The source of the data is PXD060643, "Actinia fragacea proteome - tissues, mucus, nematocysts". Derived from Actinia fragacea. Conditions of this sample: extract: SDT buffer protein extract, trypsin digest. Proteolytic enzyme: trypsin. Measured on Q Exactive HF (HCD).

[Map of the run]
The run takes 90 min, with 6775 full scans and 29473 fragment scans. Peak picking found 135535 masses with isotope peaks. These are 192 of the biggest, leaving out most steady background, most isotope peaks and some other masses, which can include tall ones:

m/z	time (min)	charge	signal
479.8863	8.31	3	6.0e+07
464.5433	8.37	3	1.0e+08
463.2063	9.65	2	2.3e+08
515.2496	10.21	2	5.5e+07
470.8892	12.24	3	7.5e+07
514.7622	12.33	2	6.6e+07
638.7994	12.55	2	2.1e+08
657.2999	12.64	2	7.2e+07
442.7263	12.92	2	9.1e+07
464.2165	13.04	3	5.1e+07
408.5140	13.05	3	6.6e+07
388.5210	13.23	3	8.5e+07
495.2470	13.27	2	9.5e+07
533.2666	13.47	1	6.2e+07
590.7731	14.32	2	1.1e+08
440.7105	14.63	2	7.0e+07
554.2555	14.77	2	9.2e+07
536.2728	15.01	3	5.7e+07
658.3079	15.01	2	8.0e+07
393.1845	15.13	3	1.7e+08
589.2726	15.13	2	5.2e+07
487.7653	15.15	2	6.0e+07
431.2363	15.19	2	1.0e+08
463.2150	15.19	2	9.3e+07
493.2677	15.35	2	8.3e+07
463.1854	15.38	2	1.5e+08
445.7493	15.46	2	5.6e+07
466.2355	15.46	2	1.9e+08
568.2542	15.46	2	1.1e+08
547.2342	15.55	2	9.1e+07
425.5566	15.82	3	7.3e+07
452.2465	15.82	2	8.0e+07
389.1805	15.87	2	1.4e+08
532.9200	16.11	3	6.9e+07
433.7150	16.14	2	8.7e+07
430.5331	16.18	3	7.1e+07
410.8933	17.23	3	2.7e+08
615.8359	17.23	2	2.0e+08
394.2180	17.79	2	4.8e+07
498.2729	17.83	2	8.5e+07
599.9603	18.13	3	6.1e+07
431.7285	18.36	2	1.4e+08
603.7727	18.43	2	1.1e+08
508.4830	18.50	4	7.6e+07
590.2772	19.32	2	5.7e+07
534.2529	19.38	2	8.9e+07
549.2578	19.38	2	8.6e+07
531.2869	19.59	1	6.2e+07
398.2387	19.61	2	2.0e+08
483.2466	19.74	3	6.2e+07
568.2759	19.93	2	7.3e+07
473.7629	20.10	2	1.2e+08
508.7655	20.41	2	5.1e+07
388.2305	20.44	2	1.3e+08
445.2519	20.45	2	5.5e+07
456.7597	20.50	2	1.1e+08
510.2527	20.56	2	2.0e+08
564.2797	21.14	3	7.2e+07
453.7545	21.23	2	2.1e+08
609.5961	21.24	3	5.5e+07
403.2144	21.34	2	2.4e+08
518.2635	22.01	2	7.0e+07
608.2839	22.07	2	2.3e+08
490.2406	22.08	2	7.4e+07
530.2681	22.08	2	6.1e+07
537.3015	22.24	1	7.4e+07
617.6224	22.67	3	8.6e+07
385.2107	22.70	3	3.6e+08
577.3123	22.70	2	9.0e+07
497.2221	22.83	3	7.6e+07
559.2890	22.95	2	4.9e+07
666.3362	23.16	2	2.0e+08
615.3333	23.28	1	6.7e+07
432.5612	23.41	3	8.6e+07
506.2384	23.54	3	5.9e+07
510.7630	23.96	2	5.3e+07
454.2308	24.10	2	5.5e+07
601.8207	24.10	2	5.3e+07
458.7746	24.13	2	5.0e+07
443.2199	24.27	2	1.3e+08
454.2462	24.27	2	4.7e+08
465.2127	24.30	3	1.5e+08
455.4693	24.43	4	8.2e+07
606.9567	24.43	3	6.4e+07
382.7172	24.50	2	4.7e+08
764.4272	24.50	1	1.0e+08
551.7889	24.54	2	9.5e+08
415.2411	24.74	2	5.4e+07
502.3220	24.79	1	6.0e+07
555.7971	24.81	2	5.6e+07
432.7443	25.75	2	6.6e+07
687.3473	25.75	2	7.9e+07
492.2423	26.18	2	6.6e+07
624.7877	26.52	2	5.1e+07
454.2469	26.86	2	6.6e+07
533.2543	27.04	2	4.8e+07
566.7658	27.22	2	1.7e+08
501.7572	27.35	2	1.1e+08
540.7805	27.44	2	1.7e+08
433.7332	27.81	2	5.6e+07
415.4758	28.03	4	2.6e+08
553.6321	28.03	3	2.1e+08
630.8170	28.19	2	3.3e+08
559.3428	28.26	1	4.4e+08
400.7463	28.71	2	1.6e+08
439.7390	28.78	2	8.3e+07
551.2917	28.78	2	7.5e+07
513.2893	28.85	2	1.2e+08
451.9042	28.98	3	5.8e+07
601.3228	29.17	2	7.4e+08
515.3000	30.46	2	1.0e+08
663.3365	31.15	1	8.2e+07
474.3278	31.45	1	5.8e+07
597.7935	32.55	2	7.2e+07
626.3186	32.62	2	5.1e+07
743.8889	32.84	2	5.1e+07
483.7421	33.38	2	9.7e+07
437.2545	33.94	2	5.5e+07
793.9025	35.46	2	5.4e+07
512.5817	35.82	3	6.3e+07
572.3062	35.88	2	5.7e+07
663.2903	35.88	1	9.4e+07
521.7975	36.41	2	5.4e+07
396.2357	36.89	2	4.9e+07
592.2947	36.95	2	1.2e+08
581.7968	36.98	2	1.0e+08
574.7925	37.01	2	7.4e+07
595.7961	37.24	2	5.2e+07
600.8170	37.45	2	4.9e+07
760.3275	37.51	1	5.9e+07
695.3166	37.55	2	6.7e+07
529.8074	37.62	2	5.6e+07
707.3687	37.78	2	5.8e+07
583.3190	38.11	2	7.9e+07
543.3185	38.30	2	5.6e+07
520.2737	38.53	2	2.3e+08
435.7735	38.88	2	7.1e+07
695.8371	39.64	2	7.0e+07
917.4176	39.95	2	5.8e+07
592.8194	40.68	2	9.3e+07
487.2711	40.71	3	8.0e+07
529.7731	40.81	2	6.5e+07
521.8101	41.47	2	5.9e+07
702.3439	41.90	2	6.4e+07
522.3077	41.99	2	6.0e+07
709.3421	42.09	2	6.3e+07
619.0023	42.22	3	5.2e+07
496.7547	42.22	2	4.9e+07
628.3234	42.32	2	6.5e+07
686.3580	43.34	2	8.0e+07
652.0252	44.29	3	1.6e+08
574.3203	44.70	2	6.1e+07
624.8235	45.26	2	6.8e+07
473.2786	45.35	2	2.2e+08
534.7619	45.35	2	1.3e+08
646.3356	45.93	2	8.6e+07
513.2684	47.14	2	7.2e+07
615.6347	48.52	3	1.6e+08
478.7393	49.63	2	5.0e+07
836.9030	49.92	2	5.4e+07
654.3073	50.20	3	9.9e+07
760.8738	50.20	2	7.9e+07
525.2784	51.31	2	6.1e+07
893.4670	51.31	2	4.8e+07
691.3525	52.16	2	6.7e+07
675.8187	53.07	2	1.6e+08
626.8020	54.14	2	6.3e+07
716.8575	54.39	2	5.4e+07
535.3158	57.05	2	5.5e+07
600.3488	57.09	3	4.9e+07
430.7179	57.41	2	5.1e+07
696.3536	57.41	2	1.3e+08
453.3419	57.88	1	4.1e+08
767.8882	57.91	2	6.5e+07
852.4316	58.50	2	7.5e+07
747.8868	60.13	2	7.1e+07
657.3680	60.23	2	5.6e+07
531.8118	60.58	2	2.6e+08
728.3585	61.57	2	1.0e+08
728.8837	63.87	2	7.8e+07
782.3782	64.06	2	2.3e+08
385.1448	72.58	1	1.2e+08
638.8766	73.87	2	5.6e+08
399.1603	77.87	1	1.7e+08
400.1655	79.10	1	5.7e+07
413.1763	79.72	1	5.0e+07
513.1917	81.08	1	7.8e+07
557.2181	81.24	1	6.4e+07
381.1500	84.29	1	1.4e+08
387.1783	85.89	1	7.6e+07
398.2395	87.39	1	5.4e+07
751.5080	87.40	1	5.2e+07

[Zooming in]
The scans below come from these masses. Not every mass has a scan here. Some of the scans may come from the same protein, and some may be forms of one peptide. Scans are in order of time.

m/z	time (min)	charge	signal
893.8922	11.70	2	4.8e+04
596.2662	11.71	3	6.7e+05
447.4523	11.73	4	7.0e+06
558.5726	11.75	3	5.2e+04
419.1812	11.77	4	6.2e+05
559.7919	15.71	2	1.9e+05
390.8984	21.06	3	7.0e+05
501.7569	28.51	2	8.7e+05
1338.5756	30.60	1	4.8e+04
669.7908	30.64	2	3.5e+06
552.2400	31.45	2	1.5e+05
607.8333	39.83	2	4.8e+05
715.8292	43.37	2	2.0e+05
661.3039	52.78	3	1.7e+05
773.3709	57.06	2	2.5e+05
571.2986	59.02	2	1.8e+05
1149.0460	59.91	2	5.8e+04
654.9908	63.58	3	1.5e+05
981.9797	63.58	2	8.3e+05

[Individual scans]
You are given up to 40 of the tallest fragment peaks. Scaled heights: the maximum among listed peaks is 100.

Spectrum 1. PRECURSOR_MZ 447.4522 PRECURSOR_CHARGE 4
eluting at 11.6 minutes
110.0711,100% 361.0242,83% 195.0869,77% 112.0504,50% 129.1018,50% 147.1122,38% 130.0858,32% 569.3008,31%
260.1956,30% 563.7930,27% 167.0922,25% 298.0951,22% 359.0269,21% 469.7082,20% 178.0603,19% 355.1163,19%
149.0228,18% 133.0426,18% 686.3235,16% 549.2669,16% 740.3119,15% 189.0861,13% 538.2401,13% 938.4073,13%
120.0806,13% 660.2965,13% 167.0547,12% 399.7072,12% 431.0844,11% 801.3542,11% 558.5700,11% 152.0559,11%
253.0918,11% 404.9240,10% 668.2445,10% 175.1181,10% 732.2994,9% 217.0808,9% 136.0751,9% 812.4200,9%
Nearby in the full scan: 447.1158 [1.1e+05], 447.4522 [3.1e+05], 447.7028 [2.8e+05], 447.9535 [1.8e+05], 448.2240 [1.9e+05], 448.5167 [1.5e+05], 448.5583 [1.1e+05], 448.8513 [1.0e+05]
Top hit: IGHC[Carbamidomethyl]PFHHDHC[Carbamidomethyl]ELK
P(correct): 99%
Fragment annotation:
110.0711  imm H
129.1018  y(1)-H2O
147.1122  y(1)
130.0858  y(1)-NH3
260.1956  y(2)
469.7082  y(7)++
355.1163  int GHC[Carbamidomethyl]
133.0426  imm C(cam)
686.3235  y(5)
549.2669  y(4)
740.3119  y(11)++
538.2401  y(8)++
938.4073  y(7)
120.0806  imm F
660.2965  y(10)++
801.3542  y(6)
558.5700  y(13)+++
404.9240  y(12)++++

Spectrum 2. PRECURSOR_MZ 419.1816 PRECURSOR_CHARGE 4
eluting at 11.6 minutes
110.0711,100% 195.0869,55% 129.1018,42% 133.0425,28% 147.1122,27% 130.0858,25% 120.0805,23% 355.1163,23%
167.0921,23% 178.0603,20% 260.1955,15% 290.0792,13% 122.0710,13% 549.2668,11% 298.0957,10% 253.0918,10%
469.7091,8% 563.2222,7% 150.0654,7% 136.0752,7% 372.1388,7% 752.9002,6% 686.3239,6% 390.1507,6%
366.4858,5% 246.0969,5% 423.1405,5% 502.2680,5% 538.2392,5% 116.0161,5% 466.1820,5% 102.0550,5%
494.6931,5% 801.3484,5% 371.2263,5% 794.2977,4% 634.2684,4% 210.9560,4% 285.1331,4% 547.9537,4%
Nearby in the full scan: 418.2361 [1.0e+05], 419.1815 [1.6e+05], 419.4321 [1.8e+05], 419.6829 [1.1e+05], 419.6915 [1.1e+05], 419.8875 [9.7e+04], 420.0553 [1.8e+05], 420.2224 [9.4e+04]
Compared with scan 1, this peptide measures about 113.08 Da lighter. The peaks in common include scan 1's y(1), y(2), y(4), y(5), y(6), y(7)++ and y(8)++.
Top hit: GHC[Carbamidomethyl]PFHHDHC[Carbamidomethyl]ELK
P(correct): 99%
Fragment annotation:
110.0711  imm H
195.0869  b(2)
129.1018  y(1)-H2O
133.0425  imm C(cam)
147.1122  y(1)
130.0858  y(1)-NH3
120.0805  imm F
355.1163  b(3)
167.0921  a(2)
178.0603  b(3)++
260.1955  y(2)
290.0792  int C[Carbamidomethyl]E
549.2668  y(4)
298.0957  int HC[Carbamidomethyl]
253.0918  int HD
469.7091  y(7)++
563.2222  b(9)++
686.3239  y(5)
390.1507  int HHD
538.2392  y(8)++
102.0550  imm E
494.6931  b(8)++
801.3484  y(6)
371.2263  y(3)-H2O
634.2684  int PFHHD
285.1331  int FH

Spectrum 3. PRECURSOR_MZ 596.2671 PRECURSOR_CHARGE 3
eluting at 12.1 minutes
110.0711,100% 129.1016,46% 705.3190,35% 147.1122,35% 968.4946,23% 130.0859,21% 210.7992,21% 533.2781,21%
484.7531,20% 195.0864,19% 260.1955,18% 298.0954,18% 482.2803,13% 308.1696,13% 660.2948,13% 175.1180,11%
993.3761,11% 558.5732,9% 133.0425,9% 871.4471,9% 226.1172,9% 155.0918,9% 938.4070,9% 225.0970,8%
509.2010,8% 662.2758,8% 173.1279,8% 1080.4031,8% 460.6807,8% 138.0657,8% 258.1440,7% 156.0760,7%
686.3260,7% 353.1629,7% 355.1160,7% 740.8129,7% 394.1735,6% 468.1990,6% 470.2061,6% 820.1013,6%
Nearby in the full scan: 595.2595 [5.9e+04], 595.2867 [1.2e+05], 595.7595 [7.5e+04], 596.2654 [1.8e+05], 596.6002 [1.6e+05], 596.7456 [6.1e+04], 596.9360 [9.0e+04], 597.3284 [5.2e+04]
The same neutral mass as scan 1, at another charge. The peaks in common include that scan's y(1), y(2), y(5), y(7), y(10)++ and y(13)+++.
Top hit: IGHC[Carbamidomethyl]PFHHDHC[Carbamidomethyl]ELK
P(correct): 90%
Fragment annotation:
110.0711  imm H
129.1016  y(1)-H2O
147.1122  y(1)
130.0859  y(1)-NH3
260.1955  y(2)
308.1696  b(3)
660.2948  y(10)++
558.5732  y(13)+++
133.0425  imm C(cam)
938.4070  y(7)
686.3260  y(5)
355.1160  int GHC[Carbamidomethyl]
468.1990  b(4)

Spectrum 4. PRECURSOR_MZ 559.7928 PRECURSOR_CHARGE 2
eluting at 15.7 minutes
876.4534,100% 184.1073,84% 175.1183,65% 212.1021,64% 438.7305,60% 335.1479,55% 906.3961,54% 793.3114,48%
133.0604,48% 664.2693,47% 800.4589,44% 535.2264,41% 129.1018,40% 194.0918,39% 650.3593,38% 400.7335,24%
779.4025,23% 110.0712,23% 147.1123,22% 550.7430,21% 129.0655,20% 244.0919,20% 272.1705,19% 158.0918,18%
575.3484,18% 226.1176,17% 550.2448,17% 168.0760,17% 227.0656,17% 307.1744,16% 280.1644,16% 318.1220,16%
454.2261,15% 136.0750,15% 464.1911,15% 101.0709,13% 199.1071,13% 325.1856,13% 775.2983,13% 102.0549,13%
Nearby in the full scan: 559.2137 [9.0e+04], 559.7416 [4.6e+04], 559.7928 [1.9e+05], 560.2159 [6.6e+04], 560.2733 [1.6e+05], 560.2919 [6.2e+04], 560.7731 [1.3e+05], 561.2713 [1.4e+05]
Top hit: none found

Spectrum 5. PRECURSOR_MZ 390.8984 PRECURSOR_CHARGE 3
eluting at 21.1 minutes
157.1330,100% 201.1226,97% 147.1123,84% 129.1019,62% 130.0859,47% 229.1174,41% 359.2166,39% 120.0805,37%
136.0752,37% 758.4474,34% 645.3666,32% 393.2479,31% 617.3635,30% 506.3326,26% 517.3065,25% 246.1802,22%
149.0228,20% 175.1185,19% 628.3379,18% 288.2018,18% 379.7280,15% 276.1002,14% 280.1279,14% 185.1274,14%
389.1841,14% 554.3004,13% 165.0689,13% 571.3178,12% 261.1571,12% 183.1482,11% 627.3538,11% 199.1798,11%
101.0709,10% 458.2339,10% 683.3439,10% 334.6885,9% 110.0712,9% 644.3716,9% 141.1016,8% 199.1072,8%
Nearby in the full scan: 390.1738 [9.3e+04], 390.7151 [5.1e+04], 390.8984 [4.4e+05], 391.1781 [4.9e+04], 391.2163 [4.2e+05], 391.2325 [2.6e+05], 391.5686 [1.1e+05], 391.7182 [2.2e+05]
Top hit: AIDLIQK[Carbamidomethyl]ANK
P(correct): 75%
Fragment annotation:
157.1330  a(2)
147.1123  y(1)
129.1019  y(1)-H2O
130.0859  y(1)-NH3
758.4474  y(6)
645.3666  y(5)
517.3065  y(4)
628.3379  y(5)-NH3
379.7280  y(6)++
185.1274  b(2)
261.1571  y(2)
101.0709  imm Q

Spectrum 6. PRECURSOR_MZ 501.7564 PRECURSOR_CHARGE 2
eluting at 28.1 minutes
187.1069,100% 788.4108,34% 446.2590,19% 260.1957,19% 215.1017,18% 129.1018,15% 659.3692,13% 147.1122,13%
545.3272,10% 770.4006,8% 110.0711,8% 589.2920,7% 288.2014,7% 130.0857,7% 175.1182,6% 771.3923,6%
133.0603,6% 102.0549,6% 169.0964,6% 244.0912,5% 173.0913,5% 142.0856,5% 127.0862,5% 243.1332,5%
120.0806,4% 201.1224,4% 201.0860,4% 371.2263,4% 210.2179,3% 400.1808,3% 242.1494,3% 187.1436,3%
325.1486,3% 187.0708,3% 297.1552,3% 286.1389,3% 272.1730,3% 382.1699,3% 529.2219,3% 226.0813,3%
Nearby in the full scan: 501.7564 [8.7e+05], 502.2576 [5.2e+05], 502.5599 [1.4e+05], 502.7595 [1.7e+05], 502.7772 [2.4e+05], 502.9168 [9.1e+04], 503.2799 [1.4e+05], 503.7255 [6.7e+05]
Top hit: DVENVGELK
P(correct): 99%
Fragment annotation:
187.1069  a(2)
788.4108  y(7)
446.2590  y(4)
260.1957  y(2)
215.1017  b(2)
129.1018  y(1)-H2O
659.3692  y(6)
147.1122  y(1)
545.3272  y(5)
770.4006  y(7)-H2O
130.0857  y(1)-NH3
771.3923  y(7)-NH3
102.0549  imm E
244.0912  int EN
243.1332  int EL
371.2263  y(3)-H2O
400.1808  int ENVG
187.0708  int GE
286.1389  int VGE
226.0813  int EN-H2O

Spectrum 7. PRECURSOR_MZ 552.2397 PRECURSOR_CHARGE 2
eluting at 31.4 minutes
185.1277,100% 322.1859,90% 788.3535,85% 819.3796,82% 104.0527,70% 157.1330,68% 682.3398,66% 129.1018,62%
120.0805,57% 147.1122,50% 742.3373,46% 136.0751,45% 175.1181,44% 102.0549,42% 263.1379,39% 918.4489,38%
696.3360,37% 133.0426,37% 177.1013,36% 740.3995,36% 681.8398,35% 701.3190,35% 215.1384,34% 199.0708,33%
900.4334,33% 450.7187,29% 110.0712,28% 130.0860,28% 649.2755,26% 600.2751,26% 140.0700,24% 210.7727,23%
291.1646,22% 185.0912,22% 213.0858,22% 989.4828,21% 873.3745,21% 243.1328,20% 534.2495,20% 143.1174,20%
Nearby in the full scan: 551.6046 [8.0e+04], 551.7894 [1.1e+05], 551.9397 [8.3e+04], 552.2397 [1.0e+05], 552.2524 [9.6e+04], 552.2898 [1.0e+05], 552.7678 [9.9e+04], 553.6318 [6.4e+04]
Top hit: ETMSMDYVK
P(correct): 80%
Fragment annotation:
104.0527  imm M
129.1018  y(1)-H2O
147.1122  y(1)
742.3373  y(6)
136.0751  imm Y
102.0549  a(1)
130.0860  y(1)-NH3
213.0858  b(2)-H2O
873.3745  y(7)

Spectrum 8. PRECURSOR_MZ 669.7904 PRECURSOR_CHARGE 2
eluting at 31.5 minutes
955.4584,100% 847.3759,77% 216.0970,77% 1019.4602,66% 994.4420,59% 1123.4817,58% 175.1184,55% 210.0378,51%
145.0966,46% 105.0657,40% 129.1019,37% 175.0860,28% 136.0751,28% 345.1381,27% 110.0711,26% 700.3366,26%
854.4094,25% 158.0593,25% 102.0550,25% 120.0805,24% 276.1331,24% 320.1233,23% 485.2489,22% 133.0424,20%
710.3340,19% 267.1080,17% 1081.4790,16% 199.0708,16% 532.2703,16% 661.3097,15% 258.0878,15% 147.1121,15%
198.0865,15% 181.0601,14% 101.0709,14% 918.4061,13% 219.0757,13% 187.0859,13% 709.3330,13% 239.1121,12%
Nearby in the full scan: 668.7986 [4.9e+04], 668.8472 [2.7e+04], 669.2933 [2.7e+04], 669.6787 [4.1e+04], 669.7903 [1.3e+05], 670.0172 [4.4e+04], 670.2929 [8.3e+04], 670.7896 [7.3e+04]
Top hit: SQEFGEEIEDR
P(correct): 99%
Fragment annotation:
847.3759  y(7)
216.0970  b(2)
994.4420  y(8)
1123.4817  y(9)
175.1184  y(1)
345.1381  b(3)
102.0550  imm E
120.0805  imm F
199.0708  b(2)-NH3
532.2703  y(4)
661.3097  y(5)
198.0865  b(2)-H2O
101.0709  imm Q

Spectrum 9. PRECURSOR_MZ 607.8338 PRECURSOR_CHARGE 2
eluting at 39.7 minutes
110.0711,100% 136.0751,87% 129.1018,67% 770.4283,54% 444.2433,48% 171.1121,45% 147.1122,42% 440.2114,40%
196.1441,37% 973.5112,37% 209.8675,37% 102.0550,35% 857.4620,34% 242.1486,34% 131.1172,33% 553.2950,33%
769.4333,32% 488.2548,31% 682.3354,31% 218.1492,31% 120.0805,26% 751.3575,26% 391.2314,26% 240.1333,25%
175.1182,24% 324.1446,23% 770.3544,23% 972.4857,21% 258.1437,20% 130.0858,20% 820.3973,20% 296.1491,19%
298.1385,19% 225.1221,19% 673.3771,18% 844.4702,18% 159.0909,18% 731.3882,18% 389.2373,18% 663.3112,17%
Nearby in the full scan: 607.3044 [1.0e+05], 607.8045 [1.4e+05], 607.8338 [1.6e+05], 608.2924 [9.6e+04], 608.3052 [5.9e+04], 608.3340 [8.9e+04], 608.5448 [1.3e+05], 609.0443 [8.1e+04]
Top hit: IQELNEVLEK
P(correct): 99%
Fragment annotation:
129.1018  y(1)-H2O
147.1122  y(1)
973.5112  y(8)
102.0550  imm E
242.1486  b(2)
258.1437  y(2)-H2O
130.0858  y(1)-NH3
225.1221  b(2)-NH3
844.4702  y(7)
731.3882  y(6)
389.2373  y(3)

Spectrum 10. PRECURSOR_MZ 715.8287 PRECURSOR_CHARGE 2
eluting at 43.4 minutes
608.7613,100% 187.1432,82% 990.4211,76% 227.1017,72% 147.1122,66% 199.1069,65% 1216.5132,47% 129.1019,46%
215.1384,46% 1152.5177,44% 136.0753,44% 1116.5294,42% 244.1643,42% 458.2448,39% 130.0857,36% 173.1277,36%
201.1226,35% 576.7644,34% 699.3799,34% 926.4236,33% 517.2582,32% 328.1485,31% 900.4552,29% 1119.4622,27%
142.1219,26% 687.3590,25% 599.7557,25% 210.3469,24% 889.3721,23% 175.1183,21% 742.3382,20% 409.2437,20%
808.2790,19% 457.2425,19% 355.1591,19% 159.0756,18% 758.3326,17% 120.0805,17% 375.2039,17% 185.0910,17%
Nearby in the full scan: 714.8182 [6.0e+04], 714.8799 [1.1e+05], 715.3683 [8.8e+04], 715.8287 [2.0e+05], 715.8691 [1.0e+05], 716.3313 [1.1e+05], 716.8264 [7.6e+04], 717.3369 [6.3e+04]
Top hit: ITPETMSM[Oxidation]DYVK
P(correct): 60%
Other contenders: ITPETM[Oxidation]SMDYVK 40%
The site of the modification is ambiguous.
Fragment annotation, assuming the first:
608.7613  y(10)++
187.1432  a(2)
990.4211  y(8)
227.1017  int PE
147.1122  y(1)
199.1069  int TP
1216.5132  y(10)
129.1019  y(1)-H2O
215.1384  b(2)
1152.5177  y(10)-CH4SO
136.0753  imm Y
130.0857  y(1)-NH3
576.7644  y(10)-CH4SO++
926.4236  y(8)-CH4SO
328.1485  int TPE
1119.4622  y(9)
599.7557  y(10)-H2O++
889.3721  y(7)
742.3382  b(7)-H2O
409.2437  y(3)
758.3326  y(6)

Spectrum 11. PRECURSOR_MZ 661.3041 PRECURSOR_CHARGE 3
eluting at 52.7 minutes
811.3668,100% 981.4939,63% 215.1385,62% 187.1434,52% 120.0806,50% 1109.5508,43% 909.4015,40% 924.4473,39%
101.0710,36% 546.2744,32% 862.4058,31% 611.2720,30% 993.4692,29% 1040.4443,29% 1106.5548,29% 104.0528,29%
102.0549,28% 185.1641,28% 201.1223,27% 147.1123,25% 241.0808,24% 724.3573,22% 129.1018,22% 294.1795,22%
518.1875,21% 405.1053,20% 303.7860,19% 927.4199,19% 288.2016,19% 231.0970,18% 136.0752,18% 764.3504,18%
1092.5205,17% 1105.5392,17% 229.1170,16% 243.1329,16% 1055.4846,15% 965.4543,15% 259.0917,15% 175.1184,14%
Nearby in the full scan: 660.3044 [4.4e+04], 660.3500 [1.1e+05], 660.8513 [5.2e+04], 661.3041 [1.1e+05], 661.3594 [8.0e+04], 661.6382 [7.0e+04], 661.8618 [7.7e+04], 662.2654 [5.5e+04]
Top hit: EEADRPTQMIC[Carbamidomethyl]EDLFK
P(correct): 90%
Fragment annotation:
811.3668  y(6)
120.0806  imm F
909.4015  b(8)-H2O
924.4473  y(7)
101.0710  imm Q
862.4058  y(14)++
1040.4443  b(9)-H2O
104.0528  imm M
102.0549  a(1)
201.1223  int DL-CO
147.1123  y(1)
241.0808  b(2)-H2O
129.1018  y(1)-H2O
294.1795  y(2)
518.1875  int IC[Carbamidomethyl]ED
405.1053  int C[Carbamidomethyl]ED
927.4199  b(8)
231.0970  a(2)
229.1170  int DL
1055.4846  y(8)
259.0917  b(2)

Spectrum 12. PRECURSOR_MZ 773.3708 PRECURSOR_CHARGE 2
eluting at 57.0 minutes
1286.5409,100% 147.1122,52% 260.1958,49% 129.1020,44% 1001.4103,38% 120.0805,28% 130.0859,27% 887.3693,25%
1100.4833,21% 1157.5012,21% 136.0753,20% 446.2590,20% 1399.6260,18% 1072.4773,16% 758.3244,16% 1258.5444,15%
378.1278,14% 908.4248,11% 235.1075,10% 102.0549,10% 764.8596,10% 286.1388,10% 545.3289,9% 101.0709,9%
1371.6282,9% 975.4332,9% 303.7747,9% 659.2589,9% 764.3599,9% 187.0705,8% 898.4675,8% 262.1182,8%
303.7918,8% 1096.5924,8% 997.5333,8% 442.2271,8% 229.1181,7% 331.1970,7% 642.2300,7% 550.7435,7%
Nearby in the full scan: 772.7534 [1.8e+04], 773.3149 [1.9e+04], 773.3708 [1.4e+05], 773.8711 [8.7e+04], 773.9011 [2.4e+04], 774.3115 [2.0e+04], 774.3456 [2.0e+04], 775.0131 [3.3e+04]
Against scan 6, the neutral mass is about 543.23 Da heavier. The peaks in common include scan 6's y(1), y(2), y(4) and y(5). Moved by the same mass: that scan's b(2) to 758.3244 (b(6) here).
Top hit: C[Pyro-carbamidomethyl]PFRDVENVGELK
P(correct): 70%
Fragment annotation:
1286.5409  b(11)
147.1122  y(1)
260.1958  y(2)
129.1020  y(1)-H2O
1001.4103  b(8)
120.0805  imm F
130.0859  y(1)-NH3
887.3693  b(7)
1100.4833  b(9)
1157.5012  b(10)
446.2590  y(4)
1399.6260  b(12)
1072.4773  a(9)
758.3244  b(6)
1258.5444  a(11)
102.0549  imm E
764.8596  p-NH3++
286.1388  int VGE
545.3289  y(5)
1371.6282  a(12)
659.2589  b(5)
764.3599  p-H2O++
187.0705  int GE
442.2271  int VENV
229.1181  int VE
642.2300  b(5)-NH3
550.7435  b(9)++

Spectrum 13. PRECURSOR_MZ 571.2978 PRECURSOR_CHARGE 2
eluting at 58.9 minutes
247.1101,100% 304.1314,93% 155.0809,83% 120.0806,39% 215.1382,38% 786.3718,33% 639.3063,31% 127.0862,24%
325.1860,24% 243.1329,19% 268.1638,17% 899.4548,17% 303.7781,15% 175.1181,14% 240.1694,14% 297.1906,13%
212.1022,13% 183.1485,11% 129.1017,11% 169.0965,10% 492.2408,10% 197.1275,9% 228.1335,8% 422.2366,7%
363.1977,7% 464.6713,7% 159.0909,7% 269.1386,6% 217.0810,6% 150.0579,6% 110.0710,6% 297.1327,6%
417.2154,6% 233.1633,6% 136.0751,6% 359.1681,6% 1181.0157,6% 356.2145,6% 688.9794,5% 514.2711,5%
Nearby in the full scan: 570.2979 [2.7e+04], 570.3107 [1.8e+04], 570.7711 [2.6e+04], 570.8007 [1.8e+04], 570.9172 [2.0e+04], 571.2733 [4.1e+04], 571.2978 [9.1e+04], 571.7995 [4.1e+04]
Top hit: ELLFFESTR
P(correct): 99%
Fragment annotation:
120.0806  imm F
215.1382  a(2)
786.3718  y(6)
639.3063  y(5)
243.1329  b(2)
899.4548  y(7)
175.1181  y(1)
492.2408  y(4)
363.1977  y(3)
356.2145  b(3)

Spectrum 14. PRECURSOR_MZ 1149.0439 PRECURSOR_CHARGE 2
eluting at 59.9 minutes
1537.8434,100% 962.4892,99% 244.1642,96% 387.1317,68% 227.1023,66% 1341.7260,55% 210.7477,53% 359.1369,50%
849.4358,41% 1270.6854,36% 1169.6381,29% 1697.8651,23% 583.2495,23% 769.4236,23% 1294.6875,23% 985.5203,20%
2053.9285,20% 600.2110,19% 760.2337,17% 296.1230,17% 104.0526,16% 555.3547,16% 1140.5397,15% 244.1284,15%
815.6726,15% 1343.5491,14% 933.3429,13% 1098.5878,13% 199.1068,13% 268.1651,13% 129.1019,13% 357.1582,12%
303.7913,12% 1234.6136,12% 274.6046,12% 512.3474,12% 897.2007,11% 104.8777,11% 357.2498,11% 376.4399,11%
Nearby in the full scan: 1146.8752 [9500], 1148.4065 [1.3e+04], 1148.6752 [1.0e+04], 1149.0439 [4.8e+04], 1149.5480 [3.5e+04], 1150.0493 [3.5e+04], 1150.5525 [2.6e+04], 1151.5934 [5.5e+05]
Top hit: C[Pyro-carbamidomethyl]VMPEC[Carbamidomethyl]PVATAINRPTC[Carbamidomethyl]IPK
P(correct): 70%
Fragment annotation:
1537.8434  y(14)
962.4892  y(17)++
244.1642  y(2)
387.1317  int PEC[Carbamidomethyl]
227.1023  int PE
1341.7260  y(12)
359.1369  int PTC[Carbamidomethyl]
849.4358  y(15)++
1270.6854  y(11)
1169.6381  y(10)
1697.8651  y(15)
583.2495  int PEC[Carbamidomethyl]PV
769.4236  y(14)++
985.5203  y(8)
2053.9285  b(18)
600.2110  b(5)
760.2337  b(6)
104.0526  imm M
1140.5397  p-NH3++
244.1284  int ATA
1098.5878  y(9)
199.1068  int PT
268.1651  int PVA
129.1019  y(1)-H2O
357.1582  int C[Carbamidomethyl]PV
357.2498  y(3)

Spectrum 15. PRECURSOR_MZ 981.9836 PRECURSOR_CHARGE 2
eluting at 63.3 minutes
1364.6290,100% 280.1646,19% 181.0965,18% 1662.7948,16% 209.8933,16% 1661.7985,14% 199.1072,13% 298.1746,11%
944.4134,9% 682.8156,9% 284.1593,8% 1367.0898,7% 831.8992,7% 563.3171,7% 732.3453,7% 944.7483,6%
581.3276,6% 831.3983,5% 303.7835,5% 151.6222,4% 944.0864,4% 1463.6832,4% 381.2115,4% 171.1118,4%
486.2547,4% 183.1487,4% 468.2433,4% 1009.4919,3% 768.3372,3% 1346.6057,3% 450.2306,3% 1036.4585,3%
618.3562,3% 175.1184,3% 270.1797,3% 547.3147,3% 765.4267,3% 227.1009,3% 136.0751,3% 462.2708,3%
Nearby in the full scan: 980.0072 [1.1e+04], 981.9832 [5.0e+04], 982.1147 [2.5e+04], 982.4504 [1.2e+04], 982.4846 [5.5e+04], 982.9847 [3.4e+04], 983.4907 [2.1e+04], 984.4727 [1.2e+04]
Top hit: TSIPTVPEEDEFASLATR
P(correct): 90%
Fragment annotation:
1364.6290  y(12)
280.1646  int SIP-H2O
181.0965  int PT-H2O
1662.7948  y(15) M+1
1661.7985  y(15)
199.1072  int PT
298.1746  int SIP
682.8156  y(12)++
284.1593  b(3)-H2O
831.8992  y(15)++ M+1
732.3453  y(13)++
581.3276  b(6)-H2O
831.3983  y(15)++
1463.6832  y(13)
381.2115  b(4)-H2O
171.1118  int PT-CO
1009.4919  y(9)
1346.6057  y(12)-H2O
618.3562  y(6)
175.1184  y(1)
547.3147  y(5)
765.4267  y(7)
227.1009  int PE

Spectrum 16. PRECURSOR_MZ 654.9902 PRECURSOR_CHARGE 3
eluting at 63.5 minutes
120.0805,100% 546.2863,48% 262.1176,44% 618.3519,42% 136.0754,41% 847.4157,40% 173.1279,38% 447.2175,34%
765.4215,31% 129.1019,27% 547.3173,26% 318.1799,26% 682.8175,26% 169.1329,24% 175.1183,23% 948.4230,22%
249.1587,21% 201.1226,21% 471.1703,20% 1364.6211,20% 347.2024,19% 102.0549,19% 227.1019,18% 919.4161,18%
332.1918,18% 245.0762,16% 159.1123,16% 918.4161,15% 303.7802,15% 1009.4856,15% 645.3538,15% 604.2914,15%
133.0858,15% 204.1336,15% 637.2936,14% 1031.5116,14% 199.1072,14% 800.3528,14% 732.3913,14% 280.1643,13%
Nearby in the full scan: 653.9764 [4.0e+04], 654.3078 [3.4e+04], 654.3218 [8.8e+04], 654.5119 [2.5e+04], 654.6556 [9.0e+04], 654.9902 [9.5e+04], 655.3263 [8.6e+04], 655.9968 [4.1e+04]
The same neutral mass as scan 15, in a different charge state and at about the same time. Shared peaks include scan 15's y(1), y(5), y(6), y(7), y(9), y(12) and y(12)++.
Top hit: TSIPTVPEEDEFASLATR
P(correct): 90%
Fragment annotation:
120.0805  imm F
618.3519  y(6)
765.4215  y(7)
547.3173  y(5)
682.8175  y(12)++
175.1183  y(1)
471.1703  int PEED
1364.6211  y(12)
347.2024  y(3)
102.0549  imm E
1009.4856  y(9)

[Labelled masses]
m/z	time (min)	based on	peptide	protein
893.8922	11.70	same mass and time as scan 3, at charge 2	IGHC[Carbamidomethyl]PFHHDHC[Carbamidomethyl]ELK	Uncharacterized protein LOC116290938 (A0A6P8HMQ5)
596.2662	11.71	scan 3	IGHC[Carbamidomethyl]PFHHDHC[Carbamidomethyl]ELK	Uncharacterized protein LOC116290938 (A0A6P8HMQ5)
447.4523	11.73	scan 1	IGHC[Carbamidomethyl]PFHHDHC[Carbamidomethyl]ELK	Uncharacterized protein LOC116290938 (A0A6P8HMQ5)
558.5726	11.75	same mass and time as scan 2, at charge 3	GHC[Carbamidomethyl]PFHHDHC[Carbamidomethyl]ELK	Uncharacterized protein LOC116290938 (A0A6P8HMQ5)
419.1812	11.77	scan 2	GHC[Carbamidomethyl]PFHHDHC[Carbamidomethyl]ELK	Uncharacterized protein LOC116290938 (A0A6P8HMQ5)
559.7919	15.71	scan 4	unknown	-
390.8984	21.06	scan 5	AIDLIQK[Carbamidomethyl]ANK (uncertain)	Uncharacterized protein LOC116290938 (A0A6P8HMQ5), if the peptide is right
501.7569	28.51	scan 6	DVENVGELK	Uncharacterized protein LOC116290938 (A0A6P8HMQ5)
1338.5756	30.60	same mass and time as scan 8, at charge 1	SQEFGEEIEDR	Golgin subfamily B member 1-like isoform X1 (A0A6P8IUF8)
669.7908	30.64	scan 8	SQEFGEEIEDR	Golgin subfamily B member 1-like isoform X1 (A0A6P8IUF8)
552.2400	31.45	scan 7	ETMSMDYVK (uncertain)	Uncharacterized protein LOC116290938 (A0A6P8HMQ5), if the peptide is right
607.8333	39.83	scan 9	IQELNEVLEK	Golgin subfamily B member 1-like isoform X1 (A0A6P8IUF8)
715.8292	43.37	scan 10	ITPETMSM[Oxidation]DYVK (site uncertain)	Uncharacterized protein LOC116290938 (A0A6P8HMQ5)
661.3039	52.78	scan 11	EEADRPTQMIC[Carbamidomethyl]EDLFK	Microtubule-associated protein futsch-like isoform X1 (A0A6P8HHH8)
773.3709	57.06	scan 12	C[Pyro-carbamidomethyl]PFRDVENVGELK (uncertain)	Uncharacterized protein LOC116290938 (A0A6P8HMQ5), if the peptide is right
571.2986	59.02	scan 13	ELLFFESTR	Prolyl endopeptidase FAP-like isoform X1 (A0A6P8HFE3)
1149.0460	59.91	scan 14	C[Pyro-carbamidomethyl]VMPEC[Carbamidomethyl]PVATAINRPTC[Carbamidomethyl]IPK (uncertain)	Uncharacterized protein LOC116304369 (A0A6P8IUY0), if the peptide is right
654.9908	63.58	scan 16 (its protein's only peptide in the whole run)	TSIPTVPEEDEFASLATR	Protein numb homolog (A0A6P8HDJ3) (rests on one peptide)
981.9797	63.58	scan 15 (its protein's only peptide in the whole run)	TSIPTVPEEDEFASLATR	Protein numb homolog (A0A6P8HDJ3) (rests on one peptide)

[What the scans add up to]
- Scans 1, 2, 3, 6 and 10: 4 peptides of Uncharacterized protein LOC116290938 (LOC116290938, A0A6P8HMQ5, Actinia tenebrosa). These scans cover residues 563-574, 612-620 and 654-667 of its 676 residues. Scans 5, 7 and 12 may belong here too.
- Scans 8 and 9: 2 peptides of Golgin subfamily B member 1-like isoform X1 (LOC116305012, A0A6P8IUF8, Actinia tenebrosa). These scans cover residues 1610-1620 and 1734-1743 of its 5501 residues.